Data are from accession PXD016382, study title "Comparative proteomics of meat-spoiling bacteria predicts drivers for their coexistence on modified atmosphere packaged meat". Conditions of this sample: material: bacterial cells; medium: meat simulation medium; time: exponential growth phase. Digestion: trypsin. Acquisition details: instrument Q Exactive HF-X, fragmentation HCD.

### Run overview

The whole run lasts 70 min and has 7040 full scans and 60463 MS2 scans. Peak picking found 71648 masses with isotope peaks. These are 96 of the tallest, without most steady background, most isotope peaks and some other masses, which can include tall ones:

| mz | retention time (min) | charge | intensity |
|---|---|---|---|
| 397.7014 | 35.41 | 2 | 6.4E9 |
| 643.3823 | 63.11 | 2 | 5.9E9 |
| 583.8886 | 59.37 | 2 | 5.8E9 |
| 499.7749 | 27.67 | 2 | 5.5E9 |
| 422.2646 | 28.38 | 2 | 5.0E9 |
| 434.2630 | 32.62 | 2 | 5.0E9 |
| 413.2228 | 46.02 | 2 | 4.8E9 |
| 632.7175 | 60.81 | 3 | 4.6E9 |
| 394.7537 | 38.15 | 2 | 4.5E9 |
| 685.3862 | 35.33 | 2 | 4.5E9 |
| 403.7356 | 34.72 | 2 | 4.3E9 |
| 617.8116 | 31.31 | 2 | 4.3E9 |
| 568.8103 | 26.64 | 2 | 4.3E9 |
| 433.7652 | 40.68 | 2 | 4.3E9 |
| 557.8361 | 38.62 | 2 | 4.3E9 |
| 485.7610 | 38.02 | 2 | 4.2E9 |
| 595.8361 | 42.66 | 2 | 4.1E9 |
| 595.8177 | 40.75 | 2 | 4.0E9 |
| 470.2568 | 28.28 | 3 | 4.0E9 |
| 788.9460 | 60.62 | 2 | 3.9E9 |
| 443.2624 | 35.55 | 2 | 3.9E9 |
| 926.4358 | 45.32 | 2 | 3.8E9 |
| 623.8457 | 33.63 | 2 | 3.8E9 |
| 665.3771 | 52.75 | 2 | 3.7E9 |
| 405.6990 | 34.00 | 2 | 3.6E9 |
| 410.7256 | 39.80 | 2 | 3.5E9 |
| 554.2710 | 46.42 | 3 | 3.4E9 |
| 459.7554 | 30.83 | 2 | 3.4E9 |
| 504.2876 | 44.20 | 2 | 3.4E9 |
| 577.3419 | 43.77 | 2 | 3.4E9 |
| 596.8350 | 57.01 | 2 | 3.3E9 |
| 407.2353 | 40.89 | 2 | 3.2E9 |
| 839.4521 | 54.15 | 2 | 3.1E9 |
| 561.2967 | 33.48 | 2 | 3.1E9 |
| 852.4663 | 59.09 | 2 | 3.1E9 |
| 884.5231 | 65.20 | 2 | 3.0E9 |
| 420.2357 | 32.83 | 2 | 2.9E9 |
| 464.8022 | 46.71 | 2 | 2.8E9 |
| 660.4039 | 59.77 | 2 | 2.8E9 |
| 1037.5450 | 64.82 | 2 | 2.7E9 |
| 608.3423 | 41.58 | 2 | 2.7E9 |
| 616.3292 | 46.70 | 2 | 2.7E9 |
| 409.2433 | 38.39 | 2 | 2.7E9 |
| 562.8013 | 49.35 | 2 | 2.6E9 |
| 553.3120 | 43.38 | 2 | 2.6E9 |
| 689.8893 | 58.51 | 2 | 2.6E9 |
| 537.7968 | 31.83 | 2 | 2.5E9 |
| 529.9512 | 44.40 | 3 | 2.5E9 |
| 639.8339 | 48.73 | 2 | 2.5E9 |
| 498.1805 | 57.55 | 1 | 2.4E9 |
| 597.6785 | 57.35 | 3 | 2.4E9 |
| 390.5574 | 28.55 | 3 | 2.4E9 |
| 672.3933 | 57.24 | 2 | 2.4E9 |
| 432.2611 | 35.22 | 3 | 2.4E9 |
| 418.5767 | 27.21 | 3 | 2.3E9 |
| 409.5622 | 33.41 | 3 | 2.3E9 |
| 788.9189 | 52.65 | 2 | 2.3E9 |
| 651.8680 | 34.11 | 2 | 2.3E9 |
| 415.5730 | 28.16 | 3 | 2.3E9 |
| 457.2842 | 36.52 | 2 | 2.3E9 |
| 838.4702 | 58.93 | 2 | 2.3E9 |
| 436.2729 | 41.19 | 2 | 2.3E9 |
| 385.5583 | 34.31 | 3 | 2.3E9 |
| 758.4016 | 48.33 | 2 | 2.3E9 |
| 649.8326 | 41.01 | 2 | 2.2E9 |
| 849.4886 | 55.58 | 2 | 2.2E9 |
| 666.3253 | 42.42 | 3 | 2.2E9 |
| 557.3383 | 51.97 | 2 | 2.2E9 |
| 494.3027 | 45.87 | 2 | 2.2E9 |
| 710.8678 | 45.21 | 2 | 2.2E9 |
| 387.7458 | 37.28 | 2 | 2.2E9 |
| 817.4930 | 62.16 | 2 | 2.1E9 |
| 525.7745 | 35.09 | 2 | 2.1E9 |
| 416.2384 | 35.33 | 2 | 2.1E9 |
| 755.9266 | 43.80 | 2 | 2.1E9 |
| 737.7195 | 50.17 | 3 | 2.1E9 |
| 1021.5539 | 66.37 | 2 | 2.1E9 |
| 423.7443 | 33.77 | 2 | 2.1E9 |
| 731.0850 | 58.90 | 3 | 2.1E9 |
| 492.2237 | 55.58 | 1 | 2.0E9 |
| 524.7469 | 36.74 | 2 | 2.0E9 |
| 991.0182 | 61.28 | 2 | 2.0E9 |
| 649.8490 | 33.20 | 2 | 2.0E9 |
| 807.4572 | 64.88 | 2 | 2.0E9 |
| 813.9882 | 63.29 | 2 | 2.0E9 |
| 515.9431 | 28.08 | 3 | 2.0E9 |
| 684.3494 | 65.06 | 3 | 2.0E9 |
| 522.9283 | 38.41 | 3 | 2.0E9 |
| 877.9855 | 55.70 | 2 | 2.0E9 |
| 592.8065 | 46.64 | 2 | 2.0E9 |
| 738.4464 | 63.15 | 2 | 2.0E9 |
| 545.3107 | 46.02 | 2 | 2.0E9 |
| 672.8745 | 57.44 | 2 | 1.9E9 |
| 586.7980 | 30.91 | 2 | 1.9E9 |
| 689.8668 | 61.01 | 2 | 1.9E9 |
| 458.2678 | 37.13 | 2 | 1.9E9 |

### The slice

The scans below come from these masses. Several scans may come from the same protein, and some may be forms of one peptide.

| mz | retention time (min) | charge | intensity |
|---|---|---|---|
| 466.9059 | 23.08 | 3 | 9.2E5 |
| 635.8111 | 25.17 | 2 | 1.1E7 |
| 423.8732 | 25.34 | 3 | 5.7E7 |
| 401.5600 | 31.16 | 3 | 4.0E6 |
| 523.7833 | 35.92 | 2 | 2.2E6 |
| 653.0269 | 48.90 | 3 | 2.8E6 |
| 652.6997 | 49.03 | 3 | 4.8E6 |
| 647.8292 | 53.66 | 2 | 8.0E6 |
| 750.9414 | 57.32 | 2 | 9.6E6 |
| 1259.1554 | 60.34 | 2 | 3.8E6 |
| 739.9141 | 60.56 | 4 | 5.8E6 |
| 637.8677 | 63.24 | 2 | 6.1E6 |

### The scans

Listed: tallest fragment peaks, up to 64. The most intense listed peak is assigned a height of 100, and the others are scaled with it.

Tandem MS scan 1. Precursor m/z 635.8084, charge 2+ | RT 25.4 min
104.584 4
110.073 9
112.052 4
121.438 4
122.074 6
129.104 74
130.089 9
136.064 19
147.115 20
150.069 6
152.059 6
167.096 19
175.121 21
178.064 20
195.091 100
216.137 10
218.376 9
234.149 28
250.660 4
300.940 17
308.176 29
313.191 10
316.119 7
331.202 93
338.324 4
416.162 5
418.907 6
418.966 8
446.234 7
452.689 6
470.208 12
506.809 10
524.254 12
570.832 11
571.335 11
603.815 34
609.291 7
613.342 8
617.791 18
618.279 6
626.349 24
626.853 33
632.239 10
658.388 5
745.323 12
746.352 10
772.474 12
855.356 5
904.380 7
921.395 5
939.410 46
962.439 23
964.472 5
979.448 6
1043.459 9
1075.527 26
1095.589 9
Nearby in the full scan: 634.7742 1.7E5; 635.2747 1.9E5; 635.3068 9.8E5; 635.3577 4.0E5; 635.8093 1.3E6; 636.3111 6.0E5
Candidates:
#1 GHLTDHYDPSK as its M+1 isotope [99%]
Protein: Putative metal-dependent protease/peptidase YugP (BTBSAS_110066, A0A2X0PY45)
Fragment assignments:
110.073	imm(H)
129.104	y1-H2O
130.089	y1-NH3
147.115	y1
167.096	a2
195.091	b2
216.137	y2-H2O
234.149	y2
308.176	b3
313.191	y3-H2O
331.202	y3
416.162	int(DHY)
446.234	y4
470.208	b8^2
524.254	b5
609.291	y5
746.352	y6
921.395	b8-H2O
939.410	b8
962.439	y8
1075.527	y9

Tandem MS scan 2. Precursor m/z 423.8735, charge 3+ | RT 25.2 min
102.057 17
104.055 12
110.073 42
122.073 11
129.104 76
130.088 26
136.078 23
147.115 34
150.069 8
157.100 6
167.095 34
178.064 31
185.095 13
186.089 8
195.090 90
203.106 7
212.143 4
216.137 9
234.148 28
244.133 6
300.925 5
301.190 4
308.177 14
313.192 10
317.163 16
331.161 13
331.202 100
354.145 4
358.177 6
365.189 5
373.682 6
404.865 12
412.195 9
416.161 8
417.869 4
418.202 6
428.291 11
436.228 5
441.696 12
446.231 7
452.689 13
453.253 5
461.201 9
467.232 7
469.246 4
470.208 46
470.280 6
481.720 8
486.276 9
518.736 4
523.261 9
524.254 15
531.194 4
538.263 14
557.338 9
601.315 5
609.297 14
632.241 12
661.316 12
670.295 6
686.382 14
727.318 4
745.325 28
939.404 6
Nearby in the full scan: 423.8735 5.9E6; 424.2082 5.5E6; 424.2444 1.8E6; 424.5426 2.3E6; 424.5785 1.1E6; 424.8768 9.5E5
Candidates:
#1 GHLTDHYDPSK [99%]
Protein: Putative metal-dependent protease/peptidase YugP (BTBSAS_110066, A0A2X0PY45)
Fragment assignments:
110.073	imm(H)
129.104	y1-H2O
130.088	y1-NH3
136.078	imm(Y)
147.115	y1
157.100	y3-H2O^2
167.095	a2
185.095	int(PS)
195.090	b2
216.137	y2-H2O
234.148	y2
308.177	b3
313.192	y3-H2O
331.161	b6^2
331.202	y3
354.145	int(TDH)
373.682	y6^2
404.865	y10^3
416.161	int(DHY)
417.869	p-H2O^3
418.202	p-NH3^3
446.231	y4
461.201	b8-H2O^2
467.232	int(HLTD)
470.208	b8^2
481.720	y8^2
518.736	b9^2
524.254	b5
531.194	int(DHYD)
538.263	y9^2
609.297	y5
661.316	b6
939.404	b8

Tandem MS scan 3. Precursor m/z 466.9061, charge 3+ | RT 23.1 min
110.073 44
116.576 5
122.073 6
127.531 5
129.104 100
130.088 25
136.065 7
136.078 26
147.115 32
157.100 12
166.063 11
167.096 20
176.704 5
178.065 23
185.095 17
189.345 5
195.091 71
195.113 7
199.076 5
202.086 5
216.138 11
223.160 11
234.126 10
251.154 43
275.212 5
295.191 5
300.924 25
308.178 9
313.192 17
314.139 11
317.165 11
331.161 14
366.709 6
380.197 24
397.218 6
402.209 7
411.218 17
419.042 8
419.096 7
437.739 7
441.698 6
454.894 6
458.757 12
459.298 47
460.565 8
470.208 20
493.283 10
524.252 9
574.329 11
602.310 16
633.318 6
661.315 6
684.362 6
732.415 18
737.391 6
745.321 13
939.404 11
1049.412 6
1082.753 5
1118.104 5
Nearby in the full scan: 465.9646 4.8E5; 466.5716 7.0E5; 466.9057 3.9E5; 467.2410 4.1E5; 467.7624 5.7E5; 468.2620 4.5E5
Candidates:
#1 GHLTDHYDPSKK as its M+1 isotope [99%]
Protein: Putative metal-dependent protease/peptidase YugP (BTBSAS_110066, A0A2X0PY45)
Fragment assignments:
110.073	imm(H)
129.104	y1-H2O
130.088	y1-NH3
136.078	imm(Y)
147.115	y1
157.100	int(PS-CO)
167.096	a2
185.095	int(PS)
195.091	b2
216.138	int(SK)
223.160	int(HL-CO)
251.154	int(HL)
275.212	y2
308.178	b3
313.192	int(PSK)
331.161	b6^2
459.298	y4
460.565	p-H2O^3
470.208	b8^2
524.252	b5
574.329	y5
602.310	y10^2
633.318	a6
661.315	b6
737.391	y6
939.404	b8

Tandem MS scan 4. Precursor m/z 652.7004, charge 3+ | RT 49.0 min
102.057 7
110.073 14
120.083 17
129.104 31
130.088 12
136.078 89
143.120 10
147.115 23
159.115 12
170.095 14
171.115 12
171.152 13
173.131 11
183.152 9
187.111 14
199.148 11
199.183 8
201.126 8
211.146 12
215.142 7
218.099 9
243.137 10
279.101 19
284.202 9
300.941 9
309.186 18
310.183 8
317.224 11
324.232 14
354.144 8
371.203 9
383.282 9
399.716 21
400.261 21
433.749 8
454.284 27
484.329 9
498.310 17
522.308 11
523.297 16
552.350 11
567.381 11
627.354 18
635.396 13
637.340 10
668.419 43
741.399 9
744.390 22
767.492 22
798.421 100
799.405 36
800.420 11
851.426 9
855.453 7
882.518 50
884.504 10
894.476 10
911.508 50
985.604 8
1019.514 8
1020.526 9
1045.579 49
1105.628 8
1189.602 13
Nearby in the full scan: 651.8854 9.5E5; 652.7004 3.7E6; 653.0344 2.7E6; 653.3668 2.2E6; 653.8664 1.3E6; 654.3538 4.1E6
Candidates:
#1 RILDENGLYDVTIHAVK [99%]
Protein: Putative metal-dependent protease/peptidase YugP (BTBSAS_110066, A0A2X0PY45)
Fragment assignments:
102.057	imm(E)
110.073	imm(H)
129.104	y1-H2O
130.088	y1-NH3
136.078	imm(Y)
143.120	int(GL-CO)
147.115	y1
159.115	y3^2
171.115	int(GL)
173.131	int(VT-CO)
201.126	int(VT)
215.142	int(TI)
279.101	int(YD)
317.224	y3
371.203	b6^2
383.282	b3
399.716	b7^2
454.284	y4
498.310	b4
523.297	y9^2
627.354	b5
668.419	y6
741.399	b6
767.492	y7
798.421	b7
882.518	y8
894.476	b8-NH3
911.508	b8
1045.579	y9
1189.602	b10

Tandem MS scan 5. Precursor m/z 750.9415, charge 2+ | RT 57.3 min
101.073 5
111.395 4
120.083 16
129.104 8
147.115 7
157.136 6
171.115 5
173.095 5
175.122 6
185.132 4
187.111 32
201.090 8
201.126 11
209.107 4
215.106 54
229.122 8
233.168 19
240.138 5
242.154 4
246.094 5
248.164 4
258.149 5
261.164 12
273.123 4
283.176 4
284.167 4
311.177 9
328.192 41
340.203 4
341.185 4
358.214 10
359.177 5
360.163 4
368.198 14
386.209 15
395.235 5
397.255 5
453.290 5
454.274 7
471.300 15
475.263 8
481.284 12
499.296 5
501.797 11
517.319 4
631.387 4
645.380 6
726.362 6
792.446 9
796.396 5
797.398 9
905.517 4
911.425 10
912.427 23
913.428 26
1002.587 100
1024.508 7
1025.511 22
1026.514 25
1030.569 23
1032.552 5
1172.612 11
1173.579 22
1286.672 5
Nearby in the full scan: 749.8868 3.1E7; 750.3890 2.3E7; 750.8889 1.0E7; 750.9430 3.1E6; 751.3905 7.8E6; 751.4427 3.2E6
Candidates:
#1 LGSAGLPLFQTQLR [99%]
Protein: 2-succinylbenzoate--CoA ligase (menE, A0A291KHQ6)
Fragment assignments:
101.073	imm(Q)
120.083	imm(F)
171.115	b2
175.122	y1
240.138	b3-H2O
242.154	int(AGL)
258.149	b3
273.123	int(GSAG)
311.177	b4-H2O
358.214	a5
368.198	b5-H2O
386.209	b5
471.300	a6
481.284	b6-H2O
499.296	b6
501.797	y8^2
517.319	y4
645.380	y5
792.446	y6
1002.587	y8

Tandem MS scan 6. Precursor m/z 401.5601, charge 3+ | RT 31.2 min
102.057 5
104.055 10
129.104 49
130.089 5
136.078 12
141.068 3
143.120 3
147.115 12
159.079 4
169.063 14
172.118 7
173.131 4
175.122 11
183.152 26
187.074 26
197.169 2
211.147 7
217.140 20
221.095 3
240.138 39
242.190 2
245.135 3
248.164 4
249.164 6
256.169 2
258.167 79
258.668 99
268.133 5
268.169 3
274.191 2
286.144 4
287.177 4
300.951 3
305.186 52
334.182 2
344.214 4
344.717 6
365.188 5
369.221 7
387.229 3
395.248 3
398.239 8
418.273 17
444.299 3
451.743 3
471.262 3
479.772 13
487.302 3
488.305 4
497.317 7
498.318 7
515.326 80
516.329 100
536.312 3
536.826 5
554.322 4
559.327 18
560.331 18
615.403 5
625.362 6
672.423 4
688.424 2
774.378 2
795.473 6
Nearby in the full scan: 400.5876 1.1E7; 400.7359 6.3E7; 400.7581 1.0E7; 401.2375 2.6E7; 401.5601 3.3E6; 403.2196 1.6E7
Candidates:
#1 MLYGLANHKR [90%]
Protein: Amino acid permease (CNY62_12375, A0A1D2JQP7)
Fragment assignments:
104.055	imm(M)
136.078	imm(Y)
175.122	y1
217.140	a2
245.135	b2
398.239	y7^2
471.262	y8-NH3^2
479.772	y8^2
536.312	y9^2
554.322	y4
625.362	y5
795.473	y7
Looks chimeric with: EGVPIGTK (2+, m/z 400.74): y1 147.115, b2 187.074, y2 248.164, b3 286.144, y3 305.186, y4 418.273, y5 515.326

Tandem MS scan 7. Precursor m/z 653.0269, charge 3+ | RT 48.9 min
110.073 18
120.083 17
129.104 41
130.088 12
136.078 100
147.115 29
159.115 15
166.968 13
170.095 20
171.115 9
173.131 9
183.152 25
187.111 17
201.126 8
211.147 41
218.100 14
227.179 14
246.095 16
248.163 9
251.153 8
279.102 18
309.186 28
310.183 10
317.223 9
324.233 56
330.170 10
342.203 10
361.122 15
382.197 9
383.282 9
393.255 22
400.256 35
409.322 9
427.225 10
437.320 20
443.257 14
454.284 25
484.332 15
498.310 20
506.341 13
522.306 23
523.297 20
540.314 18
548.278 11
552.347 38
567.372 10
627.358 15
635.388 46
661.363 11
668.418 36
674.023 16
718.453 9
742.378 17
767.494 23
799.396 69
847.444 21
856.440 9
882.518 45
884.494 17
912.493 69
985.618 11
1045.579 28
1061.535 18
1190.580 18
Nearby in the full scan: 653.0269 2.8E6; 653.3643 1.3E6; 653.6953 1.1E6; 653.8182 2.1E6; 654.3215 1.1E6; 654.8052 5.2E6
Against scan 4, this peptide measures about 0.98 Da heavier. Shared peaks include that scan's y3, y3^2, y4, y6, y7, y8, y9 and y9^2. Shifted by that mass: that scan's b6 to 742.378, b7 to 799.396, b8 to 912.493, b10 to 1190.580.
Candidates:
#1 RILDEN[Deamidated]GLYDVTIHAVK [99%]
Protein: Putative metal-dependent protease/peptidase YugP (BTBSAS_110066, A0A2X0PY45)
Fragment assignments:
110.073	imm(H)
129.104	y1-H2O
130.088	y1-NH3
136.078	imm(Y)
147.115	y1
159.115	y3^2
171.115	int(GL)
173.131	int(VT-CO)
201.126	int(VT)
227.179	int(IL)
251.153	int(IH)
279.102	int(YD)
317.223	y3
383.282	b3
454.284	y4
498.310	b4
523.297	y9^2
567.372	y5
627.358	b5
668.418	y6
742.378	b6
767.494	y7
799.396	b7
847.444	b15-H2O^2
856.440	b15^2
882.518	y8
884.494	a8
912.493	b8
1045.579	y9
1190.580	b10

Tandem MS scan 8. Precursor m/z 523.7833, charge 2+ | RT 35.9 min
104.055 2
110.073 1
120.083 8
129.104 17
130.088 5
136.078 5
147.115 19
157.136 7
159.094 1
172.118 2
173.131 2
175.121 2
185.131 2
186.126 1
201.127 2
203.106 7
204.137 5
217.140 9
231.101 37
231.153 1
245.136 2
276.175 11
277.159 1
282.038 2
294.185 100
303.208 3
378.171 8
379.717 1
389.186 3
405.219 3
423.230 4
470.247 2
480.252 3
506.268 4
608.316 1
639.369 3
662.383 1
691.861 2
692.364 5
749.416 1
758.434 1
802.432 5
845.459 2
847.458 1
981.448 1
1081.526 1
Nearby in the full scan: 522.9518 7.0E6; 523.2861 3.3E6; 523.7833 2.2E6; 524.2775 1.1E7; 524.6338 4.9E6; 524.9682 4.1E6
Candidates:
#1 MLYGLANHK [90%]
Protein: Amino acid permease (CNY62_12375, A0A1D2JQP7)
Fragment assignments:
104.055	imm(M)
110.073	imm(H)
130.088	y1-NH3
136.078	imm(Y)
147.115	y1
217.140	a2
245.136	b2
639.369	y6
802.432	y7

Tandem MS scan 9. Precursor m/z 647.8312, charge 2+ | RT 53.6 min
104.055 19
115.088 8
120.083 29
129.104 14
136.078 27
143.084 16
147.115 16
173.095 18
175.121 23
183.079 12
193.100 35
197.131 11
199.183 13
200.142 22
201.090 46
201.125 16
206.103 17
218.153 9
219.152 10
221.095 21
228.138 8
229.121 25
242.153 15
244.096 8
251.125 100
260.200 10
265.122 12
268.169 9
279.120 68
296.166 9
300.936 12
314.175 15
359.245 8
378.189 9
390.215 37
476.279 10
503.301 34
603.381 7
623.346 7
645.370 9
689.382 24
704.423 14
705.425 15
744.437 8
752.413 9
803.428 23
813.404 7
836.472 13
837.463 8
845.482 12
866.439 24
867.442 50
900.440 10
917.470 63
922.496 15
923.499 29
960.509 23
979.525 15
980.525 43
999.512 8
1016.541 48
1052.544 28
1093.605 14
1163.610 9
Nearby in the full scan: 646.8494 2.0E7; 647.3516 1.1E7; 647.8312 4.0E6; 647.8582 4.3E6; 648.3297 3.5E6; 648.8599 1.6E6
Candidates:
#1 MFVNNWLSQR [99%]
Protein: 2-succinylbenzoate--CoA ligase (menE, A0A291KHQ6)
Fragment assignments:
104.055	imm(M)
120.083	imm(F)
175.121	y1
251.125	a2
279.120	b2
378.189	b3
390.215	y3
503.301	y4
689.382	y5
803.428	y6
900.440	y7-NH3
917.470	y7
999.512	y8-NH3
1016.541	y8
1163.610	y9
Looks chimeric with: EAIIDQFSELK (2+, m/z 646.85): y1 147.115, b2 201.090, y2 260.200, b3 314.175, y4 476.279, y5 623.346, y7 866.439, y8 979.525

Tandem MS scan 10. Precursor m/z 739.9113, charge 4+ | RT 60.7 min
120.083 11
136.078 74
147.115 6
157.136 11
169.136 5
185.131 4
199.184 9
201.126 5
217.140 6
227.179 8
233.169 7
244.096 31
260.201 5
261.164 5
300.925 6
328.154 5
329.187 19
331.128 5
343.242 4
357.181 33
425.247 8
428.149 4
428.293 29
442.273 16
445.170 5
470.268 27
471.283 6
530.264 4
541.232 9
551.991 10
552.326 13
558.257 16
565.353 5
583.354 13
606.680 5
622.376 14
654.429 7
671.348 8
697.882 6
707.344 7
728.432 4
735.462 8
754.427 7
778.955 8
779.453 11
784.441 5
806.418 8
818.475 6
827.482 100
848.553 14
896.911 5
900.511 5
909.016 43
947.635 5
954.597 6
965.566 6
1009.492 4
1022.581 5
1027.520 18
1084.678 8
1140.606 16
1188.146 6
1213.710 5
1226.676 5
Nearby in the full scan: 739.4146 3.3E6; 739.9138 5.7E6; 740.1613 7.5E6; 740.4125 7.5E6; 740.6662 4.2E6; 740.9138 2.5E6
Candidates:
#1 AGDLIISGGENIYPTEIEHVLLGHPAIK [99%]
Protein: 2-succinylbenzoate--CoA ligase (menE, A0A291KHQ6)
Fragment assignments:
136.078	imm(Y)
147.115	y1
157.136	int(AI-CO)
185.131	int(AI)
199.184	int(LI-CO)
201.126	int(IS)
227.179	int(LI)
244.096	b3
260.201	y2
328.154	int(PTE)
329.187	a4
331.128	int(SGGE)
357.181	b4
428.293	y4
442.273	a5
470.268	b5
551.991	y15^3
552.326	y15^3 M+1
565.353	y5
583.354	b6
622.376	y6
707.344	int(PTEIEH)
728.432	y13^2
735.462	y7
778.955	y14^2
779.453	y14^2 M+1
818.475	y15-H2O^2
827.482	y15^2
848.553	y8
909.016	y16^2
965.566	y17^2
1022.581	y18^2
1027.520	b11
1084.678	y10
1140.606	b12

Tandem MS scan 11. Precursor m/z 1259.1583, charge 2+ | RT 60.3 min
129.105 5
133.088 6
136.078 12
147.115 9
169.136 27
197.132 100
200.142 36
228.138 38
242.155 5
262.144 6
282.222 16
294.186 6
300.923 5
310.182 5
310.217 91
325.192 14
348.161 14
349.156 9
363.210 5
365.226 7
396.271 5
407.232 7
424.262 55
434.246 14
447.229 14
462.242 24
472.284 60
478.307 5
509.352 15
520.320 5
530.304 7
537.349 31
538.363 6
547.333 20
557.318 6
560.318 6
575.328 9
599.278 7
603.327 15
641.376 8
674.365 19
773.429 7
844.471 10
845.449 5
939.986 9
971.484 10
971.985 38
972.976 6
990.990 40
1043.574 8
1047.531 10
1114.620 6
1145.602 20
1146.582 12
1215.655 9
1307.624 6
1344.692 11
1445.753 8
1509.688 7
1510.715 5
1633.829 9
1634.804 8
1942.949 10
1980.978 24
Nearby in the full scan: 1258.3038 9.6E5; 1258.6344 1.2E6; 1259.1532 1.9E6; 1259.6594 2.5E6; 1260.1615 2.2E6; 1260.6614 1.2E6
Candidates:
#1 NIPVIPSYGMTETAAQAVAMPLDK [99%]
Protein: 2-succinylbenzoate--CoA ligase (menE, A0A291KHQ6)
Fragment assignments:
129.105	y1-H2O
136.078	imm(Y)
147.115	y1
169.136	int(PV-CO)
197.132	int(PV)
200.142	a2
228.138	b2
242.155	int(AVA)
262.144	y2
310.217	int(IPV)
325.192	b3
348.161	int(PSY)
407.232	b4-NH3
424.262	b4
472.284	y4
509.352	a5
520.320	b5-NH3
537.349	b5
603.327	y5
674.365	y6
773.429	y7
844.471	y8
990.990	y19^2
1043.574	y10
1047.531	y20^2
1114.620	y11
1145.602	y22^2
1215.655	y12
1344.692	y13
1445.753	y14
1633.829	y16
1980.978	y19

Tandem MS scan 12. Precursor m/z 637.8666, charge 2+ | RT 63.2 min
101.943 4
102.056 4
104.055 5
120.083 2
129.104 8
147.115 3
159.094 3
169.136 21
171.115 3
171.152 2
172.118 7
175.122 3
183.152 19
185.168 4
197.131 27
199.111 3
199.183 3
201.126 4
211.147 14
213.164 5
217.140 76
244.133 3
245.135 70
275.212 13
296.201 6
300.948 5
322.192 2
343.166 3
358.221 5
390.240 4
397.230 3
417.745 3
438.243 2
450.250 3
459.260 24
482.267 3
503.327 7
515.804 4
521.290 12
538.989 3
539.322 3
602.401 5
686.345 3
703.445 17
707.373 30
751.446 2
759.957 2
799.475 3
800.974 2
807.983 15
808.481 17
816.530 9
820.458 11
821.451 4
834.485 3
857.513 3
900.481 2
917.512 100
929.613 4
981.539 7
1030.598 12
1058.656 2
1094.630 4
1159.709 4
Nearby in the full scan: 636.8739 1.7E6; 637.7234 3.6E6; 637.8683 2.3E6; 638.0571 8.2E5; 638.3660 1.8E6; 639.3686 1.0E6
Candidates:
#1 MIIPLWAQFR [99%]
Protein: Putative metal-dependent protease/peptidase YugP (BTBSAS_110066, A0A2X0PY45)
Fragment assignments:
104.055	imm(M)
120.083	imm(F)
159.094	imm(W)
175.122	y1
183.152	int(IP-CO)
211.147	int(IP)
217.140	a2
245.135	b2
322.192	y2
358.221	b3
397.230	int(PLW)
450.250	y3
459.260	y7^2
515.804	y8^2
521.290	y4
707.373	y5
820.458	y6
900.481	y7-NH3
917.512	y7
1030.598	y8

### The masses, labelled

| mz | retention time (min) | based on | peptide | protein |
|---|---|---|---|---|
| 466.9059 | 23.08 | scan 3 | GHLTDHYDPSKK as its M+1 isotope | Putative metal-dependent protease/peptidase YugP (A0A2X0PY45) |
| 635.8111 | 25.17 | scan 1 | GHLTDHYDPSK as its M+1 isotope | Putative metal-dependent protease/peptidase YugP (A0A2X0PY45) |
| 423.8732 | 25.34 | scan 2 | GHLTDHYDPSK | Putative metal-dependent protease/peptidase YugP (A0A2X0PY45) |
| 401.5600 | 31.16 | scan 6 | MLYGLANHKR | Amino acid permease (A0A1D2JQP7) |
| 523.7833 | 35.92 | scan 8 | MLYGLANHK | Amino acid permease (A0A1D2JQP7) |
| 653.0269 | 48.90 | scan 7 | RILDEN[Deamidated]GLYDVTIHAVK | Putative metal-dependent protease/peptidase YugP (A0A2X0PY45) |
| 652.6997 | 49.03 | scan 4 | RILDENGLYDVTIHAVK | Putative metal-dependent protease/peptidase YugP (A0A2X0PY45) |
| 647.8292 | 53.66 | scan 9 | MFVNNWLSQR | menE |
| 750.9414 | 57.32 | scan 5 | LGSAGLPLFQTQLR | menE |
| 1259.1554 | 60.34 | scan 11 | NIPVIPSYGMTETAAQAVAMPLDK | menE |
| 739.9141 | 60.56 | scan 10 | AGDLIISGGENIYPTEIEHVLLGHPAIK | menE |
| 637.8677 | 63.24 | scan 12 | MIIPLWAQFR | Putative metal-dependent protease/peptidase YugP (A0A2X0PY45) |

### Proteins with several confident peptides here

- Scans 1, 2, 3, 4, 7 and 12: 4 peptides of Putative metal-dependent protease/peptidase YugP (BTBSAS_110066, A0A2X0PY45). These scans cover residues 12-21 and 46-74 of its 225 residues.
- Scans 5, 9, 10 and 11: 4 peptides of 2-succinylbenzoate--CoA ligase (menE, A0A291KHQ6). These scans cover residues 1-10, 282-305, 310-323 and 381-408 of its 478 residues.
- Scans 6 and 8: 2 peptides of Amino acid permease (CNY62_12375, A0A1D2JQP7). These scans cover residues 310-319 of its 459 residues.